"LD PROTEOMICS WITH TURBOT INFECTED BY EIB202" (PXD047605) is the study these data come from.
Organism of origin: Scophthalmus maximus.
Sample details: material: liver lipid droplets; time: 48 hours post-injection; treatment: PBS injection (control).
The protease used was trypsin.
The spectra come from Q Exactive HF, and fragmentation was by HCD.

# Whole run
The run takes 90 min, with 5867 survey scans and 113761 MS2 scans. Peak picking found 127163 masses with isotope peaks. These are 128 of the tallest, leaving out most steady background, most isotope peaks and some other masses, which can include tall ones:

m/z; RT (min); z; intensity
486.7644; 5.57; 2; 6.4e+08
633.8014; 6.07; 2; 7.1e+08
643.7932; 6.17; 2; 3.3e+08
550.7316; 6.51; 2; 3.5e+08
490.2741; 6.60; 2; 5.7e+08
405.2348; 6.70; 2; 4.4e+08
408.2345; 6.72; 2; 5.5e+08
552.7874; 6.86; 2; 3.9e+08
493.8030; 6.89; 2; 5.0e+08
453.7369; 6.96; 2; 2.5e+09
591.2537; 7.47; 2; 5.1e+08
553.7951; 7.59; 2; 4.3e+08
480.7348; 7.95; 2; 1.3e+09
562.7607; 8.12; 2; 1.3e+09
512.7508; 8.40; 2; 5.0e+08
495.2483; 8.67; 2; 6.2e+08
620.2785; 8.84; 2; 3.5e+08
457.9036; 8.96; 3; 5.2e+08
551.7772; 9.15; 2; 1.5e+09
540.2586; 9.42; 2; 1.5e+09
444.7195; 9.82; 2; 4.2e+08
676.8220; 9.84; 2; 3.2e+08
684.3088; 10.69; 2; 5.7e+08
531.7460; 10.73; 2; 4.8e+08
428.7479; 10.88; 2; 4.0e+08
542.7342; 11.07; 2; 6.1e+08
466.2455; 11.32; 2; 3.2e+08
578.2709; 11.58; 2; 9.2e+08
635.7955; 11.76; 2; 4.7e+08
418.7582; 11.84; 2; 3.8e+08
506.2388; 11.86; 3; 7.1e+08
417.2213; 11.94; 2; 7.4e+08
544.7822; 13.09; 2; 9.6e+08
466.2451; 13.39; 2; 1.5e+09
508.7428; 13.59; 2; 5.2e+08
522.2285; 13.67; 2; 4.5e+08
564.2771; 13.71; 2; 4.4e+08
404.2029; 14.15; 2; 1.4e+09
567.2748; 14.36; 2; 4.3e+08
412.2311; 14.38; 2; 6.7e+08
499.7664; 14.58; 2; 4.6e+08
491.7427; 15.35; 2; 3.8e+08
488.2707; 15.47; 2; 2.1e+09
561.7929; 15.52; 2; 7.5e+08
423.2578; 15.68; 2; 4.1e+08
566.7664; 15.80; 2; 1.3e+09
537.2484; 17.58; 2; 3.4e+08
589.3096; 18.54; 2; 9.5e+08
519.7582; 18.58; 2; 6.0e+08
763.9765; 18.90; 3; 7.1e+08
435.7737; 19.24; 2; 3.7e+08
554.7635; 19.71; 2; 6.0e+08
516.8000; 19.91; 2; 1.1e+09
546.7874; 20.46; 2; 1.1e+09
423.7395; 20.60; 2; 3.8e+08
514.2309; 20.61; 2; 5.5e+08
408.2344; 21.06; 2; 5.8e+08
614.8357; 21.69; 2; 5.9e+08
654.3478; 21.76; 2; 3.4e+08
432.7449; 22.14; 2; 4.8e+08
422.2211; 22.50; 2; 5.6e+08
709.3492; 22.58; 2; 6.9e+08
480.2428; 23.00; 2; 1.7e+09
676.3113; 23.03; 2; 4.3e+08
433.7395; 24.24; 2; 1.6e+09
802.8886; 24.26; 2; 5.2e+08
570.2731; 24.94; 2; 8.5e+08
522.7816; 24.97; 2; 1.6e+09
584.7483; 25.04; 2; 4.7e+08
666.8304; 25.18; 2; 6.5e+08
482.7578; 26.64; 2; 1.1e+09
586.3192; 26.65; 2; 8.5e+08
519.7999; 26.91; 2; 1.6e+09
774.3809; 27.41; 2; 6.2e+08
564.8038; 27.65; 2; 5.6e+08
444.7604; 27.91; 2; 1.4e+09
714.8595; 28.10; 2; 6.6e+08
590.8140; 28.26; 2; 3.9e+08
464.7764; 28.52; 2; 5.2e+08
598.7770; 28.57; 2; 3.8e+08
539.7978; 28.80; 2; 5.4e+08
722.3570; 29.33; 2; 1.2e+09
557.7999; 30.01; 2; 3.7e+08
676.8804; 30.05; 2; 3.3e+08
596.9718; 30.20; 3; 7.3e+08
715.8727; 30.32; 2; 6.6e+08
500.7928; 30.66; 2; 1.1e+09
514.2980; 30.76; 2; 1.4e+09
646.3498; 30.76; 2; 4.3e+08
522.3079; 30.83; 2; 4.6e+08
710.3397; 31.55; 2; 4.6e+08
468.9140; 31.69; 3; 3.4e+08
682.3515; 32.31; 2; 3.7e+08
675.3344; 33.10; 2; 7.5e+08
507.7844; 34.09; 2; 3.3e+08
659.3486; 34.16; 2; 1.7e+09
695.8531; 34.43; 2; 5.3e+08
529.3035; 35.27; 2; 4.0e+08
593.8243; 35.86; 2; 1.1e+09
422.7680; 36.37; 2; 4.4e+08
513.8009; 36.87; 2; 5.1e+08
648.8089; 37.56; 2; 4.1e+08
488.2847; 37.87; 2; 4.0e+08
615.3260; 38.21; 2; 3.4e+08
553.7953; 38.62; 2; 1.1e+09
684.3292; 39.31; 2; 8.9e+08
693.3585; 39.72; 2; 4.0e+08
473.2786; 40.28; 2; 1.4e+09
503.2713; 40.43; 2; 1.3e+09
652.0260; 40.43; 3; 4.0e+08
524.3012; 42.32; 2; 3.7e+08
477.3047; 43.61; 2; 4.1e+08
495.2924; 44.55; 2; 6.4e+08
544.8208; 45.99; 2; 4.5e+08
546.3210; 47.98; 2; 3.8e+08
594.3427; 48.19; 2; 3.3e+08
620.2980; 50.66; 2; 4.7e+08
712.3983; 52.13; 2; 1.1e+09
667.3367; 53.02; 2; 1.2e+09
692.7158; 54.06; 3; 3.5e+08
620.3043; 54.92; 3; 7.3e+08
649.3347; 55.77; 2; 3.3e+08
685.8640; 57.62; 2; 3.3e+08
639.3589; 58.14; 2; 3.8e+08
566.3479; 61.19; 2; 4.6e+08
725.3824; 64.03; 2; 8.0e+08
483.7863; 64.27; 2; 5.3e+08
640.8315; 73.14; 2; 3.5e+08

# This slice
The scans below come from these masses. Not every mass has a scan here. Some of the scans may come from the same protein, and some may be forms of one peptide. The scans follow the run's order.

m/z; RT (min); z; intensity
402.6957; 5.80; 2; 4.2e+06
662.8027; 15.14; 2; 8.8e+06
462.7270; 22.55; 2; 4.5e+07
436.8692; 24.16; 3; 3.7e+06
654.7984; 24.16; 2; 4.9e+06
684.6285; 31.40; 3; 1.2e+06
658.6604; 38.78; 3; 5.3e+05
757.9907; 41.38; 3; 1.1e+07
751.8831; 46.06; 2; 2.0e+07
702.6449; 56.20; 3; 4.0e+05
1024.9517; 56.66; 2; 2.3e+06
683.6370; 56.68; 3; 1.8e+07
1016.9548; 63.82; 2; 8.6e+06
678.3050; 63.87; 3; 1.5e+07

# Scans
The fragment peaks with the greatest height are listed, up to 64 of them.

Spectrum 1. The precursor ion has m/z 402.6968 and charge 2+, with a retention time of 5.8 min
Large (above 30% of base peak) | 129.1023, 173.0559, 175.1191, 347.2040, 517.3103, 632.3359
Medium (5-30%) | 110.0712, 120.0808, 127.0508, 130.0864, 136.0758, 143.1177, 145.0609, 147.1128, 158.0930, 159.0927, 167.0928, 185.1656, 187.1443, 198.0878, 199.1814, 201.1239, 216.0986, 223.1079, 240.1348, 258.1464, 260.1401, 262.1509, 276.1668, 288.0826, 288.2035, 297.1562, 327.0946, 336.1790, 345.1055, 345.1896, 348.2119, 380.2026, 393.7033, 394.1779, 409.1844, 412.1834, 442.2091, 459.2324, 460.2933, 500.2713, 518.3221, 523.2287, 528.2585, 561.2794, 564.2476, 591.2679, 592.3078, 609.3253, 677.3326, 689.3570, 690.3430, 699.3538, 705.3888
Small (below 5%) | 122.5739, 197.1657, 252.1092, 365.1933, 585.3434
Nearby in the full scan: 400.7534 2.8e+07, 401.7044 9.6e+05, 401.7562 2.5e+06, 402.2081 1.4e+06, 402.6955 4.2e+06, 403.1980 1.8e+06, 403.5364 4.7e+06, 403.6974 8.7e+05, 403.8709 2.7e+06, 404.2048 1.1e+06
Putative peptide: DGDGIATR (very high, 99%)
Assignments: {"175.12": "y1", "276.17": "y2", "347.20": "y3", "460.29": "y4", "517.31": "y5", "632.34": "y6", "689.36": "y7", "173.06": "b2", "288.08": "b3", "345.11": "b4", "158.09": "y1-NH3", "336.18": "y7-H2O++", "327.09": "b4-H2O", "145.06": "a2"}

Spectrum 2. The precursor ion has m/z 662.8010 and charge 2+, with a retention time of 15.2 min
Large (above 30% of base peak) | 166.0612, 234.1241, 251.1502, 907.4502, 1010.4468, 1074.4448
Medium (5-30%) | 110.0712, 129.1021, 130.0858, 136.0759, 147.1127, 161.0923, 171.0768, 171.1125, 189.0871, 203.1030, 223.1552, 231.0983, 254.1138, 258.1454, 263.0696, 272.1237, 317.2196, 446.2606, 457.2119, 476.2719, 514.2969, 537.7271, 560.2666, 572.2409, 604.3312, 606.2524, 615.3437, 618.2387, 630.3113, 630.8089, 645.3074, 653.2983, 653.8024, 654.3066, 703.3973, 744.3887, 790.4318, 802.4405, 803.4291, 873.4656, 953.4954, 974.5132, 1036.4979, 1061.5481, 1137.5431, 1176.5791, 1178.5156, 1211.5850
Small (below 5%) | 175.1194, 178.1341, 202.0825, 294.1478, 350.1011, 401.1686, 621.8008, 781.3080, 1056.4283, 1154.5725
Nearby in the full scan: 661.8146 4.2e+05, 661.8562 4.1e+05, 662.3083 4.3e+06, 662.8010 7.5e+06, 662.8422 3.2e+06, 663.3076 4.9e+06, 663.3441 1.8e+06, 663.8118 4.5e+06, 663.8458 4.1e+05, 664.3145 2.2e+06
Putative peptide: LHPEEFDYM(+15.99)K (very high, 99%)
Assignments: {"147.11": "y1", "294.15": "y2", "457.21": "y3", "572.24": "y4", "1074.44": "y8", "537.73": "y8++", "606.25": "y9++", "251.15": "b2", "129.10": "y1-H2O", "130.09": "y1-NH3", "1010.45": "y8-CH4SO", "1056.43": "y8-H2O", "223.16": "a2", "618.24": "int(PEEFD)", "781.31": "int(PEEFDY)", "110.07": "imm. H", "136.08": "imm. Y"}

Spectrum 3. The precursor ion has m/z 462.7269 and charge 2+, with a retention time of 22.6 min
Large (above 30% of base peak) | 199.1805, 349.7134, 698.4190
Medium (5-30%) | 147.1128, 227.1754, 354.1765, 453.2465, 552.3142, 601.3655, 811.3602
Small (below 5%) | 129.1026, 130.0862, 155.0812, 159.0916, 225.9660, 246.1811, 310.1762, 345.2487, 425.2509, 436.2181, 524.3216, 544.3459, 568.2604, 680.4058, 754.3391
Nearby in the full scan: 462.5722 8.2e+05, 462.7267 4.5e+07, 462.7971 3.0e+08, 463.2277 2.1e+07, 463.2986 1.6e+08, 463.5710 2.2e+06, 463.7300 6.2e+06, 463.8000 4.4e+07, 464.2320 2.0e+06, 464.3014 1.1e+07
Putative peptide: IGWEEYK (high, 90%)
Assignments: {"147.11": "y1", "310.18": "y2", "568.26": "y4", "754.34": "y5", "811.36": "y6", "129.10": "y1-H2O", "130.09": "y1-NH3", "159.09": "imm. W"}
Probable second peptide in the scan: LIPGAQVVK [z=2] - b2 227.18, y2 246.18, y3 345.25, y5 544.35, y6 601.37, y7 698.42

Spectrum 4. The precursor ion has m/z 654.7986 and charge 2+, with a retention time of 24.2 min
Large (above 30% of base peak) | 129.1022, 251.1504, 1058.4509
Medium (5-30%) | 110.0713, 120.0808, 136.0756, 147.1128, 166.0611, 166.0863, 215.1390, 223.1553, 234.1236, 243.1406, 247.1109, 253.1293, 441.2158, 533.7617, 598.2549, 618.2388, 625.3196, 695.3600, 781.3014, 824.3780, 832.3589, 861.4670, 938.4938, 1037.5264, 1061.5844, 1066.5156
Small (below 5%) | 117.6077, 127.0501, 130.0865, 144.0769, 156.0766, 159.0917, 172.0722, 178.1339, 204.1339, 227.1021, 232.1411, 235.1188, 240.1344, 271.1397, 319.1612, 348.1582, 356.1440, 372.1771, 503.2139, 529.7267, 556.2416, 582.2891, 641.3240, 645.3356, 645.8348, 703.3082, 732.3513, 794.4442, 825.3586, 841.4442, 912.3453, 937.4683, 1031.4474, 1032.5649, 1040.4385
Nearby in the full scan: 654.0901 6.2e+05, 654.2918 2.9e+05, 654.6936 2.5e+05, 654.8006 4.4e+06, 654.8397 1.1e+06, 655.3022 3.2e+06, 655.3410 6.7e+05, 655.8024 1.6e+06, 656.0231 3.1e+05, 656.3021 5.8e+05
Compared with scan 2, the neutral mass is about 16.00 Da lighter. Shared peaks include scan 2's b2 and y1. Shifted by that mass, divided by the ion's charge: that scan's y3 to 441.22, y4 to 556.24, y8 to 1058.45, y8++ to 529.73, y9++ to 598.25.
Putative peptide: LHPEEFDYMK (very high, 99%)
Assignments: {"147.11": "y1", "441.22": "y3", "556.24": "y4", "703.31": "y5", "832.36": "y6", "1058.45": "y8", "529.73": "y8++", "598.25": "y9++", "251.15": "b2", "1031.45": "b8", "129.10": "y1-H2O", "130.09": "y1-NH3", "1040.44": "y8-H2O", "223.16": "a2", "227.10": "int(PE)", "235.12": "int(HP)", "356.14": "int(PEE)", "503.21": "int(PEEF)", "618.24": "int(PEEFD)", "781.30": "int(PEEFDY)", "110.07": "imm. H", "120.08": "imm. F", "136.08": "imm. Y"}

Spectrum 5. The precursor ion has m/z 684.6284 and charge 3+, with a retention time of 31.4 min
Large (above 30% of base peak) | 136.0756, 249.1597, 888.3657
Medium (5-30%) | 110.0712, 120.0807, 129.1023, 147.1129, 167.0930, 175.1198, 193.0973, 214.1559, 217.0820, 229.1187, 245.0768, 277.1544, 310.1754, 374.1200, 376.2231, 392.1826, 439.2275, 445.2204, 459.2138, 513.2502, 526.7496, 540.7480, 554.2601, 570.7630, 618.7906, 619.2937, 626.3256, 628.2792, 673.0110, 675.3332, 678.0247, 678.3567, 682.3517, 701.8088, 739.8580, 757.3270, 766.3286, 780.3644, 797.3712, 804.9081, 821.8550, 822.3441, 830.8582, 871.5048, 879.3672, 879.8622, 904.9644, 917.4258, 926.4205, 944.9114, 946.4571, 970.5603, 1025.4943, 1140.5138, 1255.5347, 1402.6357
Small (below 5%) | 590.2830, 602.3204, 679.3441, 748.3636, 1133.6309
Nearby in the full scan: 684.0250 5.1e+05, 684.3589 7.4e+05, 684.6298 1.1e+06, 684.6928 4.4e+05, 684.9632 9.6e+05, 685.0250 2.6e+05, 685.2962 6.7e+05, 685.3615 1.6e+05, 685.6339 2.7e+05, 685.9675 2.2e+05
Putative peptide: YLDEEFDDVEDKDTYR (very high, 99%)
Assignments: {"175.12": "y1", "439.23": "y3", "554.26": "y4", "682.35": "y5", "797.37": "y6", "926.42": "y7", "1025.49": "y8", "513.25": "y8++", "1140.51": "y9", "570.76": "y9++", "1255.53": "y10", "628.28": "y10++", "1402.64": "y11", "701.81": "y11++", "766.33": "y12++", "830.86": "y13++", "888.37": "y14++", "944.91": "y15++", "277.15": "b2", "392.18": "b3", "780.36": "y6-NH3", "757.33": "y12-H2O++", "821.86": "y13-H2O++", "822.34": "y13-NH3++", "879.37": "y14-H2O++", "879.86": "y14-NH3++", "249.16": "a2", "217.08": "int(DT)", "229.12": "int(LD)", "245.08": "int(DE)", "374.12": "int(DEE)", "120.08": "imm. F", "136.08": "imm. Y"}

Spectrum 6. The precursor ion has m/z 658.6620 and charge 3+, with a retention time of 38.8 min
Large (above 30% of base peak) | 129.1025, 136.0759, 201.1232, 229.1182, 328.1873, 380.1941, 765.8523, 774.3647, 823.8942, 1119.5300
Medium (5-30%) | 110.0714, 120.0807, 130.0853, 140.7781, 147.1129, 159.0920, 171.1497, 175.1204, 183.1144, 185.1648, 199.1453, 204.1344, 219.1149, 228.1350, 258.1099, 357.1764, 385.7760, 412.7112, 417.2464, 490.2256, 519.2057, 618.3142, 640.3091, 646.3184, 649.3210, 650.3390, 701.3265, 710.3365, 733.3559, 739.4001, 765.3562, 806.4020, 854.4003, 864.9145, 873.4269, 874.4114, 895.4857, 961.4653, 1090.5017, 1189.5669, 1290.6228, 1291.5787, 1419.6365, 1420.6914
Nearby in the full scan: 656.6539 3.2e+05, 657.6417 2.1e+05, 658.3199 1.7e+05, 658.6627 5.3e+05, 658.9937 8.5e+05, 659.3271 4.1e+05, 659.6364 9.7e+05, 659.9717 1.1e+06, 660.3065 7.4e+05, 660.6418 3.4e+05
Putative peptide: DLVVQETVEDIDKNGDGK (very high, 99%)
Assignments: {"147.11": "y1", "204.13": "y2", "490.23": "y5", "618.31": "y6", "733.36": "y7", "961.47": "y9", "1090.50": "y10", "1189.57": "y11", "1290.62": "y12", "1419.64": "y13", "710.34": "y13++", "774.36": "y14++", "823.89": "y15++", "873.43": "y16++", "229.12": "b2", "328.19": "b3", "129.10": "y1-H2O", "130.09": "y1-NH3", "701.33": "y13-H2O++", "765.36": "y14-H2O++", "765.85": "y14-NH3++", "864.91": "y16-NH3++", "201.12": "a2", "171.15": "int(VV-CO)", "199.15": "int(VV)", "228.14": "int(VQ)", "258.11": "int(QE)", "357.18": "int(VQE)"}

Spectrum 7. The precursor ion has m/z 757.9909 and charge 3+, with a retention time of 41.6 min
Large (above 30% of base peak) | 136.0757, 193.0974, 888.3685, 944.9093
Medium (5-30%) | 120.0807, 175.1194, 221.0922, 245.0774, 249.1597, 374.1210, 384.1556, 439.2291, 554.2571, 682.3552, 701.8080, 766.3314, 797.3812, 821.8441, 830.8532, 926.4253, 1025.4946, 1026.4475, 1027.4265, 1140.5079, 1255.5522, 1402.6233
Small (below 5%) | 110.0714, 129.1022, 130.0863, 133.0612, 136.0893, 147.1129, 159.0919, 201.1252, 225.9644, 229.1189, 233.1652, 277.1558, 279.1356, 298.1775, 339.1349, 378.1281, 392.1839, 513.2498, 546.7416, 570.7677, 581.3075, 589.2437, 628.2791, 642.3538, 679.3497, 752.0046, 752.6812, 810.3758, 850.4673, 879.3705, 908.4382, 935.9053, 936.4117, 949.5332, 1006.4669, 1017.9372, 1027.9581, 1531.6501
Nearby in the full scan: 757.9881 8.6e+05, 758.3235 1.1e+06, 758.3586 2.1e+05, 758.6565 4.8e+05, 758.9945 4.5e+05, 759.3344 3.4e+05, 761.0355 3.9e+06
Relative to scan 5, the neutral mass is about 220.09 Da heavier. Shared peaks include scan 5's y10, y10++, y11, y11++, y12++, y13++, y14++ and y15++.
Putative peptide: GYYLDEEFDDVEDKDTYR (very high, 99%)
Assignments: {"175.12": "y1", "439.23": "y3", "554.26": "y4", "682.36": "y5", "797.38": "y6", "926.43": "y7", "1025.49": "y8", "513.25": "y8++", "1140.51": "y9", "570.77": "y9++", "1255.55": "y10", "628.28": "y10++", "1402.62": "y11", "701.81": "y11++", "1531.65": "y12", "766.33": "y12++", "830.85": "y13++", "888.37": "y14++", "944.91": "y15++", "1026.45": "y16++", "221.09": "b2", "384.16": "b3", "821.84": "y13-H2O++", "879.37": "y14-H2O++", "935.91": "y15-H2O++", "1017.94": "y16-NH3++", "193.10": "a2", "201.13": "int(LD-CO)", "229.12": "int(LD)", "245.08": "int(DE)", "249.16": "int(YL-CO)", "277.16": "int(YL)", "374.12": "int(DEE)", "378.13": "int(FDD)", "392.18": "int(YLD)", "120.08": "imm. F", "136.08": "imm. Y", "936.41": "y15-H2O++ 13C"}

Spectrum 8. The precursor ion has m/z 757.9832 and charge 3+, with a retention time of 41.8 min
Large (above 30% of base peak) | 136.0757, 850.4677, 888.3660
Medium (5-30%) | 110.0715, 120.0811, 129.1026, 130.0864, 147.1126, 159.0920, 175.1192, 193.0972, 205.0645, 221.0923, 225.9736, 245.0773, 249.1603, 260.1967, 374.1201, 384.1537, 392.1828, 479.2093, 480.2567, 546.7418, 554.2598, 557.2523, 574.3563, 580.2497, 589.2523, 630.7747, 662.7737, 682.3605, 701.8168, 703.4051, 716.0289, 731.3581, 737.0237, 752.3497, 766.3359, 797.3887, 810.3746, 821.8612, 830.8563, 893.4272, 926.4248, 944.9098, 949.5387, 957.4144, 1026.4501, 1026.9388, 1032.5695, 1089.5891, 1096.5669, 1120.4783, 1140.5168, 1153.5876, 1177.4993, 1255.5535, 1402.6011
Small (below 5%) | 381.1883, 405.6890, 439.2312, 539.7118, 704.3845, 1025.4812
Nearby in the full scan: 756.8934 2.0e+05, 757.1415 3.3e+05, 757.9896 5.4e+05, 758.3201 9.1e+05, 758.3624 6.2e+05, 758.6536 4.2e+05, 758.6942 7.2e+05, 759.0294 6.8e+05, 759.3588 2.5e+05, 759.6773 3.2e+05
Same precursor as scan 7 and at about the same time. Shared peaks include that scan's y10, y11, y11++, y12++, y13++, y14++, y15++ and y16++.
Putative peptide: GYYLDEEFDDVEDKDTYR (high, 90%)
Assignments: {"175.12": "y1", "439.23": "y3", "554.26": "y4", "682.36": "y5", "797.39": "y6", "926.42": "y7", "1025.48": "y8", "1140.52": "y9", "1255.55": "y10", "1402.60": "y11", "701.82": "y11++", "766.34": "y12++", "830.86": "y13++", "888.37": "y14++", "944.91": "y15++", "1026.45": "y16++", "221.09": "b2", "384.15": "b3", "821.86": "y13-H2O++", "193.10": "a2", "245.08": "int(DE)", "374.12": "int(DEE)", "392.18": "int(YLD)", "120.08": "imm. F", "136.08": "imm. Y"}

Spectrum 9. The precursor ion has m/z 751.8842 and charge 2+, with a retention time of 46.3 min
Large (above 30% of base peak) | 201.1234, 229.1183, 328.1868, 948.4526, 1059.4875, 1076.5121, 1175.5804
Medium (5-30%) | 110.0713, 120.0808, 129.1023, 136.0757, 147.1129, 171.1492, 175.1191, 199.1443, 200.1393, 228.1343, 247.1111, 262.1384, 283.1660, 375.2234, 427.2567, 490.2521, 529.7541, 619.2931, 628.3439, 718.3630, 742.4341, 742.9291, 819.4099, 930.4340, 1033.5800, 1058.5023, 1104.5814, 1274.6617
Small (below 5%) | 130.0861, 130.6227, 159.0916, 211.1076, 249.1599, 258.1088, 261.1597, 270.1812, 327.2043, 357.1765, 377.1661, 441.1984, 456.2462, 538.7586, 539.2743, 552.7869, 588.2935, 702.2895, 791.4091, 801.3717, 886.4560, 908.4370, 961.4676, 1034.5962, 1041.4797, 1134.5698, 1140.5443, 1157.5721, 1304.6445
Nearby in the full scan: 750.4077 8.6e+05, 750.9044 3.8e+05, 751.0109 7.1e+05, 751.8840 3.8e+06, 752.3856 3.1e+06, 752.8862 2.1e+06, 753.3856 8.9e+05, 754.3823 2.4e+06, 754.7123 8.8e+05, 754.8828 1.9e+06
Compared with scan 6, this peptide measures about 471.21 Da lighter. Shared peaks include scan 6's b2, b3 and y1. Moved by the same mass: that scan's y7 to 262.14 (y2 here), y9 to 490.25 (y4 here), y10 to 619.29 (y5 here), y11 to 718.36 (y6 here), y12 to 819.41 (y7 here).
Putative peptide: DLVVQETVEDIDK (very high, 99%)
Assignments: {"147.11": "y1", "262.14": "y2", "375.22": "y3", "490.25": "y4", "619.29": "y5", "718.36": "y6", "819.41": "y7", "948.45": "y8", "1076.51": "y9", "538.76": "y9++", "1175.58": "y10", "588.29": "y10++", "229.12": "b2", "328.19": "b3", "427.26": "b4", "129.10": "y1-H2O", "130.09": "y1-NH3", "930.43": "y8-H2O", "1058.50": "y9-H2O", "1059.49": "y9-NH3", "529.75": "y9-H2O++", "1157.57": "y10-H2O", "211.11": "b2-H2O", "201.12": "a2", "171.15": "int(VV-CO)", "199.14": "int(VV)", "200.14": "int(VQ-CO)", "228.13": "int(VQ)", "258.11": "int(QE)", "327.20": "int(VVQ)", "357.18": "int(VQE)", "456.25": "int(VVQE)"}

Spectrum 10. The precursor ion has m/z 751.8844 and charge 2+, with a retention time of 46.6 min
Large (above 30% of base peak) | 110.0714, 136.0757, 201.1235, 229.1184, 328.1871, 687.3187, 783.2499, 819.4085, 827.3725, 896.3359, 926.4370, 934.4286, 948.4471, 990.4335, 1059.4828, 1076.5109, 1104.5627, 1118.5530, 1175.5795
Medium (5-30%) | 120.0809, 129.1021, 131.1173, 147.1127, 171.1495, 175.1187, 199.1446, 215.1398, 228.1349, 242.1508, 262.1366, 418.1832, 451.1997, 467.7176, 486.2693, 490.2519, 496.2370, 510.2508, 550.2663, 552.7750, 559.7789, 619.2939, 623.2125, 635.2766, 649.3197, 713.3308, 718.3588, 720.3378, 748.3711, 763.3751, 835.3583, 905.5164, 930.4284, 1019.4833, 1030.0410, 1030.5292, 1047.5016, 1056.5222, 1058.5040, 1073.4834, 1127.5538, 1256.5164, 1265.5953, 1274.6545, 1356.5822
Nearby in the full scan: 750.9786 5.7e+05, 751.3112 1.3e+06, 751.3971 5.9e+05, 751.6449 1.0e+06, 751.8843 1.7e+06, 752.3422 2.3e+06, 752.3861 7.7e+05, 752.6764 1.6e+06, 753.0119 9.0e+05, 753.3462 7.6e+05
Same precursor as scan 9 and at about the same time. Recurring here: scan 9's y2, y4, y5, y6, y7, y8, y9 and y10.
Putative peptide: DLVVQETVEDIDK (very high, 99%)
Assignments: {"147.11": "y1", "262.14": "y2", "490.25": "y4", "619.29": "y5", "718.36": "y6", "819.41": "y7", "948.45": "y8", "1076.51": "y9", "1175.58": "y10", "1274.65": "y11", "229.12": "b2", "328.19": "b3", "129.10": "y1-H2O", "1058.50": "y9-H2O", "1059.48": "y9-NH3", "201.12": "a2"}
Probable second peptide in the scan: VPDDHAIADLAM(+15.99)YNYVEM(+15.99)R [z=3] - y1 175.12, y3 451.20, y4 550.27, b6 635.28, y5 713.33, y6 827.37, b9 934.43, y7 990.43, b11 1118.55

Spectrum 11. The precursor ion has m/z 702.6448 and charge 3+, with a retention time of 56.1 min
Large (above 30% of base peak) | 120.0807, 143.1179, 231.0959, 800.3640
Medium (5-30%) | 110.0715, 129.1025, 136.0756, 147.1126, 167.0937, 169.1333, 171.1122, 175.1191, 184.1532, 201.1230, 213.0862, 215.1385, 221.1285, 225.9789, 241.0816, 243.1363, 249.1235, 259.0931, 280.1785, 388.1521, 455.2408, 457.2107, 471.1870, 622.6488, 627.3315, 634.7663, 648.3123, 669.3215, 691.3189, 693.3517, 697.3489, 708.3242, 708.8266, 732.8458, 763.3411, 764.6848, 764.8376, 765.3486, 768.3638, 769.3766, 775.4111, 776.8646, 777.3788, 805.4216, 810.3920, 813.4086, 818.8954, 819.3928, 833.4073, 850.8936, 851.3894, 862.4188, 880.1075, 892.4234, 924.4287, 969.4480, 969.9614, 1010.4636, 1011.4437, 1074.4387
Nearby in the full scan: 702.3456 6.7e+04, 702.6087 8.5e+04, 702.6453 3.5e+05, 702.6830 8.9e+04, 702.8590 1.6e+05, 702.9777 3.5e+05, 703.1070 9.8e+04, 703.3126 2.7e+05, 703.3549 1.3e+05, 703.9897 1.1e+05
Relative to scan 2, the neutral mass is about 781.33 Da heavier. The peaks in common include that scan's y1, y3 and y8.
Putative peptide: EEFTAFLH(+57.02)PEEFDYM(+15.99)K (moderate, 75%)
Assignments: {"147.11": "y1", "457.21": "y3", "1074.44": "y8", "634.77": "y9++", "691.32": "y10++", "764.84": "y11++", "800.36": "y12++", "850.89": "y13++", "924.43": "y14++", "259.09": "b2", "129.10": "y1-H2O", "732.85": "y11-CH4SO++", "768.36": "y12-CH4SO++", "892.42": "y14-CH4SO++", "241.08": "b2-H2O", "388.15": "b3-H2O", "231.10": "a2", "455.24": "int(FLH(+57.02))", "110.07": "imm. H", "120.08": "imm. F", "136.08": "imm. Y", "851.39": "y13++ 13C"}

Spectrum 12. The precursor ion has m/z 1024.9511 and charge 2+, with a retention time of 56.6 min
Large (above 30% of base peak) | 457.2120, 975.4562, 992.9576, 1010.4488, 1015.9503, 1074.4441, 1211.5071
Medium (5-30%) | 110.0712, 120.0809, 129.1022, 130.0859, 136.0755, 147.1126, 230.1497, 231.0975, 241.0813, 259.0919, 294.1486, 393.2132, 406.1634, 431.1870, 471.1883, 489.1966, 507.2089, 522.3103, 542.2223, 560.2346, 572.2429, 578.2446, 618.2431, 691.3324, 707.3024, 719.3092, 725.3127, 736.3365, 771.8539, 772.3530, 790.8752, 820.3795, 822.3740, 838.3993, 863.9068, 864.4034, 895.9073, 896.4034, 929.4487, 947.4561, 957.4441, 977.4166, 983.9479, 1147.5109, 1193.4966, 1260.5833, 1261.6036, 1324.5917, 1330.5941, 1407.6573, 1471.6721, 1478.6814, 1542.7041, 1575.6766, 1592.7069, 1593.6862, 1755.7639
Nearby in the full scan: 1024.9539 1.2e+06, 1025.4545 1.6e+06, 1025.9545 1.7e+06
Against scan 2, the neutral mass is about 724.30 Da heavier. The peaks in common include scan 2's y1, y2, y3, y4 and y8. Moved by the same mass: that scan's b2 to 975.46 (b8 here).
Putative peptide: EEFTAFLHPEEFDYM(+15.99)K (very high, 99%)
Assignments: {"147.11": "y1", "294.15": "y2", "457.21": "y3", "572.24": "y4", "719.31": "y5", "1074.44": "y8", "1211.51": "y9", "1324.59": "y10", "1471.67": "y11", "736.34": "y11++", "1542.70": "y12", "771.85": "y12++", "822.37": "y13++", "895.91": "y14++", "259.09": "b2", "406.16": "b3", "507.21": "b4", "578.24": "b5", "725.31": "b6", "838.40": "b7", "975.46": "b8", "1330.59": "b11", "1592.71": "b13", "1755.76": "b14", "129.10": "y1-H2O", "130.09": "y1-NH3", "230.15": "y2-CH4SO", "393.21": "y3-CH4SO", "1010.45": "y8-CH4SO", "1147.51": "y9-CH4SO", "1193.50": "y9-H2O", "1260.58": "y10-CH4SO", "1407.66": "y11-CH4SO", "863.91": "y14-CH4SO++", "241.08": "b2-H2O", "489.20": "b4-H2O", "560.23": "b5-H2O", "707.30": "b6-H2O", "820.38": "b7-H2O", "957.44": "b8-H2O", "231.10": "a2", "992.96": "prec-CH4SO++", "1015.95": "prec-H2O++", "618.24": "int(PEEFD)", "110.07": "imm. H", "120.08": "imm. F", "136.08": "imm. Y", "772.35": "y12++ 13C", "864.40": "y14-CH4SO++ 13C", "896.40": "y14++ 13C"}

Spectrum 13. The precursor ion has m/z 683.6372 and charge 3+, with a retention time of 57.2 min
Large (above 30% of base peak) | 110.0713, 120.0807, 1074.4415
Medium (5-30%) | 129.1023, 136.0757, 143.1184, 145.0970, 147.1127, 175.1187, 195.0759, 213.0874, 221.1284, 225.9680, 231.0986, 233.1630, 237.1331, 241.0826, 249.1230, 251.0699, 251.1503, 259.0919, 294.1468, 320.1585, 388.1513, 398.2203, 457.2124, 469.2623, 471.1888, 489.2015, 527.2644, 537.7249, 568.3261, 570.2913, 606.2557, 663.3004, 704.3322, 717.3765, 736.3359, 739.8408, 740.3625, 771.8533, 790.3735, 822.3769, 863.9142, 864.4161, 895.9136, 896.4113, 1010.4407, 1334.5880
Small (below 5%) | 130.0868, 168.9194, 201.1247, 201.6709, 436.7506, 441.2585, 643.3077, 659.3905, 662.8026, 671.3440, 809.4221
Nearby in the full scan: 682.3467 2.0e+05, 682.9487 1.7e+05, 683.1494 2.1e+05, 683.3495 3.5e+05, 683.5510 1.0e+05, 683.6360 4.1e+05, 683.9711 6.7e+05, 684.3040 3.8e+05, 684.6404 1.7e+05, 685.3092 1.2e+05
The same neutral mass as scan 12, in a different charge state. The peaks in common include scan 12's y1, y2, y3, y8, y11++, y12++, y13++ and y14++.
Putative peptide: EEFTAFLHPEEFDYM(+15.99)K (very high, 99%)
Assignments: {"147.11": "y1", "294.15": "y2", "457.21": "y3", "489.20": "y7++", "1074.44": "y8", "537.72": "y8++", "606.26": "y9++", "662.80": "y10++", "736.34": "y11++", "771.85": "y12++", "822.38": "y13++", "895.91": "y14++", "259.09": "b2", "129.10": "y1-H2O", "130.09": "y1-NH3", "704.33": "y11-CH4SO++", "790.37": "y13-CH4SO++", "863.91": "y14-CH4SO++", "241.08": "b2-H2O", "388.15": "b3-H2O", "231.10": "a2", "221.13": "int(FT-CO)", "249.12": "int(FT)", "251.15": "int(LH)", "320.16": "int(FTA)", "398.22": "int(FLH)", "110.07": "imm. H", "120.08": "imm. F", "136.08": "imm. Y", "663.30": "y10++ 13C", "864.42": "y14-CH4SO++ 13C", "896.41": "y14++ 13C"}

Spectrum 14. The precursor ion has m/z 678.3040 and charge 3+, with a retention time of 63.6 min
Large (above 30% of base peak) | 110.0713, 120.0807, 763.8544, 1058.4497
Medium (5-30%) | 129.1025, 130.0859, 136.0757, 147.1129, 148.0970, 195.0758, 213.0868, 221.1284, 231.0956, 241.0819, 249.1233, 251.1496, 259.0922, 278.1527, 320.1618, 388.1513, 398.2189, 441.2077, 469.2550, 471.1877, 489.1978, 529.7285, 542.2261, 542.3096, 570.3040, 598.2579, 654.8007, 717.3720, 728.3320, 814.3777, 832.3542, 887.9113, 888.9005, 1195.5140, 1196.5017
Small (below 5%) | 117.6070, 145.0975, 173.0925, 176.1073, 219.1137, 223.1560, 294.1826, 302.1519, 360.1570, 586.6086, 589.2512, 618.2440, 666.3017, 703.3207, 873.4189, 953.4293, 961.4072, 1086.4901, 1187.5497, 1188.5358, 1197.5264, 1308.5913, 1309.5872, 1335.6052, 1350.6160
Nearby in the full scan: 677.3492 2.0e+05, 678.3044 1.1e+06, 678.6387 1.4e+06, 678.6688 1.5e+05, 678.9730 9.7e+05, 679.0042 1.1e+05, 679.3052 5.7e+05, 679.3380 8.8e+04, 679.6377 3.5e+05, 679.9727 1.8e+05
Relative to scan 12, the neutral mass is about 16.00 Da lighter. Recurring here: scan 12's b2 and y1. Moved by the same mass, divided by the ion's charge: that scan's y2 to 278.15, y8 to 1058.45, y9 to 1195.51, y10 to 1308.59, y11++ to 728.33.
Putative peptide: EEFTAFLHPEEFDYMK (very high, 99%)
Assignments: {"147.11": "y1", "278.15": "y2", "832.35": "y6", "1058.45": "y8", "529.73": "y8++", "1195.51": "y9", "598.26": "y9++", "1308.59": "y10", "654.80": "y10++", "728.33": "y11++", "763.85": "y12++", "814.38": "y13++", "887.91": "y14++", "259.09": "b2", "129.10": "y1-H2O", "130.09": "y1-NH3", "589.25": "y9-H2O++", "241.08": "b2-H2O", "388.15": "b3-H2O", "489.20": "b4-H2O", "231.10": "a2", "145.10": "int(TA-CO)", "173.09": "int(TA)", "219.11": "int(AF)", "221.13": "int(FT-CO)", "223.16": "int(LH-CO)", "249.12": "int(FT)", "251.15": "int(LH)", "302.15": "int(FTA-H2O)", "320.16": "int(FTA)", "398.22": "int(FLH)", "469.26": "int(AFLH)", "618.24": "int(PEEFD)", "110.07": "imm. H", "120.08": "imm. F", "136.08": "imm. Y", "1309.59": "y10 13C"}

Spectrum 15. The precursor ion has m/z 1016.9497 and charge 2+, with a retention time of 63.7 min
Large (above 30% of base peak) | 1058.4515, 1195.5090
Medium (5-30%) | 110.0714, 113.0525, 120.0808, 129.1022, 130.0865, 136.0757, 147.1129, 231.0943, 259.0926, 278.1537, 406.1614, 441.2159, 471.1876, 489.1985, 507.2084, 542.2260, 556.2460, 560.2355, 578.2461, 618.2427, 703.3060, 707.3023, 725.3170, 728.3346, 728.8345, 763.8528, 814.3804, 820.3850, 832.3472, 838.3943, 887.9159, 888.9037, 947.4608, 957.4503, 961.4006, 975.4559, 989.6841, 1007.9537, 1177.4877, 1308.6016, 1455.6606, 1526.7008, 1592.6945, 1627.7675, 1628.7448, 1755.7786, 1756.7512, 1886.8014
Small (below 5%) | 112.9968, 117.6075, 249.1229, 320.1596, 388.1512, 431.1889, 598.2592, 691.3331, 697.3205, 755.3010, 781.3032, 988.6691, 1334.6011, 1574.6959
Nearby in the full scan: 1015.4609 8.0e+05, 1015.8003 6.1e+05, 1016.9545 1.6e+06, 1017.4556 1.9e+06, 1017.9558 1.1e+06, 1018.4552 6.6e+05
Same neutral mass as scan 14, in a different charge state and at about the same time. Shared peaks include that scan's y8, y9, y9++, y10, y11++, y12++, y13++ and y14++.
Putative peptide: EEFTAFLHPEEFDYMK (very high, 99%)
Assignments: {"147.11": "y1", "278.15": "y2", "441.22": "y3", "556.25": "y4", "703.31": "y5", "832.35": "y6", "961.40": "y7", "1058.45": "y8", "1195.51": "y9", "598.26": "y9++", "1308.60": "y10", "1455.66": "y11", "728.33": "y11++", "1526.70": "y12", "763.85": "y12++", "1627.77": "y13", "814.38": "y13++", "887.92": "y14++", "259.09": "b2", "406.16": "b3", "507.21": "b4", "578.25": "b5", "725.32": "b6", "838.39": "b7", "975.46": "b8", "1592.69": "b13", "1755.78": "b14", "1886.80": "b15", "129.10": "y1-H2O", "130.09": "y1-NH3", "1177.49": "y9-H2O", "388.15": "b3-H2O", "489.20": "b4-H2O", "560.24": "b5-H2O", "707.30": "b6-H2O", "820.39": "b7-H2O", "957.45": "b8-H2O", "1574.70": "b13-H2O", "231.09": "a2", "697.32": "a6", "947.46": "a8", "1007.95": "prec-H2O++", "249.12": "int(FT)", "320.16": "int(FTA)", "618.24": "int(PEEFD)", "781.30": "int(PEEFDY)", "110.07": "imm. H", "120.08": "imm. F", "136.08": "imm. Y", "728.83": "y11++ 13C"}

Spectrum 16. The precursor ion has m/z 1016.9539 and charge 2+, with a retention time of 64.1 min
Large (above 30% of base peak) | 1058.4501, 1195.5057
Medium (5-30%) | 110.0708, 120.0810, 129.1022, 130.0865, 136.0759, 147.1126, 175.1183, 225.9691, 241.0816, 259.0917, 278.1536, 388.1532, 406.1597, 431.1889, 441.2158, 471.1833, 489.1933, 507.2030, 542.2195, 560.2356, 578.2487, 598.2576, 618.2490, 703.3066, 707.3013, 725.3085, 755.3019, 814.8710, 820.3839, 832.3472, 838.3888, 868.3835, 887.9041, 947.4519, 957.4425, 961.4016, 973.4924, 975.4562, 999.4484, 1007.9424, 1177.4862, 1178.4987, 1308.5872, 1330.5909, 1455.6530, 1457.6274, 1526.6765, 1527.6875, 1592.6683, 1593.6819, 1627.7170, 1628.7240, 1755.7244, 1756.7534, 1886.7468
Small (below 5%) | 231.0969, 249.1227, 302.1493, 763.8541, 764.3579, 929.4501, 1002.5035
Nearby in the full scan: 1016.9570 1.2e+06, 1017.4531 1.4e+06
The same neutral mass as scan 14, at another charge and at about the same time. Shared peaks include scan 14's y2, y6, y8, y9, y9++, y10, y12++ and y14++.
Putative peptide: EEFTAFLHPEEFDYMK (very high, 99%)
Assignments: {"147.11": "y1", "278.15": "y2", "441.22": "y3", "703.31": "y5", "832.35": "y6", "961.40": "y7", "1058.45": "y8", "1195.51": "y9", "598.26": "y9++", "1308.59": "y10", "1455.65": "y11", "1526.68": "y12", "763.85": "y12++", "1627.72": "y13", "887.90": "y14++", "259.09": "b2", "406.16": "b3", "507.20": "b4", "578.25": "b5", "725.31": "b6", "838.39": "b7", "975.46": "b8", "1330.59": "b11", "1592.67": "b13", "1755.72": "b14", "129.10": "y1-H2O", "130.09": "y1-NH3", "1177.49": "y9-H2O", "1178.50": "y9-NH3", "241.08": "b2-H2O", "388.15": "b3-H2O", "489.19": "b4-H2O", "560.24": "b5-H2O", "707.30": "b6-H2O", "820.38": "b7-H2O", "957.44": "b8-H2O", "231.10": "a2", "1007.94": "prec-H2O++", "249.12": "int(FT)", "110.07": "imm. H", "120.08": "imm. F", "136.08": "imm. Y", "764.36": "y12++ 13C", "1527.69": "y12 13C", "1593.68": "b13 13C", "1628.72": "y13 13C"}

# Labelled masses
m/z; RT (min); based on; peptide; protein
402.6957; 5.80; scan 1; DGDGIATR; EF-hand domain-containing protein (A0A6A4SG01)
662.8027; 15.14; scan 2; LHPEEFDYM(+15.99)K; EF-hand domain-containing protein (A0A6A4SG01)
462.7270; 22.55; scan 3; IGWEEYK; EF-hand domain-containing protein (A0A6A4SG01)
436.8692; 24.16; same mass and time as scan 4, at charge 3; LHPEEFDYMK; EF-hand domain-containing protein (A0A6A4SG01)
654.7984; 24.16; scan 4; LHPEEFDYMK; EF-hand domain-containing protein (A0A6A4SG01)
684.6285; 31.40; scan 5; YLDEEFDDVEDKDTYR; EF-hand domain-containing protein (A0A6A4SG01)
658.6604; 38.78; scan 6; DLVVQETVEDIDKNGDGK; EF-hand domain-containing protein (A0A6A4SG01)
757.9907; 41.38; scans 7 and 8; GYYLDEEFDDVEDKDTYR; EF-hand domain-containing protein (A0A6A4SG01)
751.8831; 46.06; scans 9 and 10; DLVVQETVEDIDK; EF-hand domain-containing protein (A0A6A4SG01)
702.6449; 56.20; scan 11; EEFTAFLH(+57.02)PEEFDYM(+15.99)K (uncertain); EF-hand domain-containing protein (A0A6A4SG01), if the peptide is right
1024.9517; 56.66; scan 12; EEFTAFLHPEEFDYM(+15.99)K; EF-hand domain-containing protein (A0A6A4SG01)
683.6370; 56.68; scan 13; EEFTAFLHPEEFDYM(+15.99)K; EF-hand domain-containing protein (A0A6A4SG01)
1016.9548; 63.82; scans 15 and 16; EEFTAFLHPEEFDYMK; EF-hand domain-containing protein (A0A6A4SG01)
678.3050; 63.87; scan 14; EEFTAFLHPEEFDYMK; EF-hand domain-containing protein (A0A6A4SG01)

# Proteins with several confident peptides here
- Scans 1, 2, 3, 4, 5, 6, 7, 8, 9, 10, 12, 13, 14, 15 and 16: 8 peptides of EF-hand domain-containing protein (F2P81_014477, A0A6A4SG01). These scans cover residues 258-264, 269-286 and 302-343 of its 452 residues. Scan 11 may belong here too.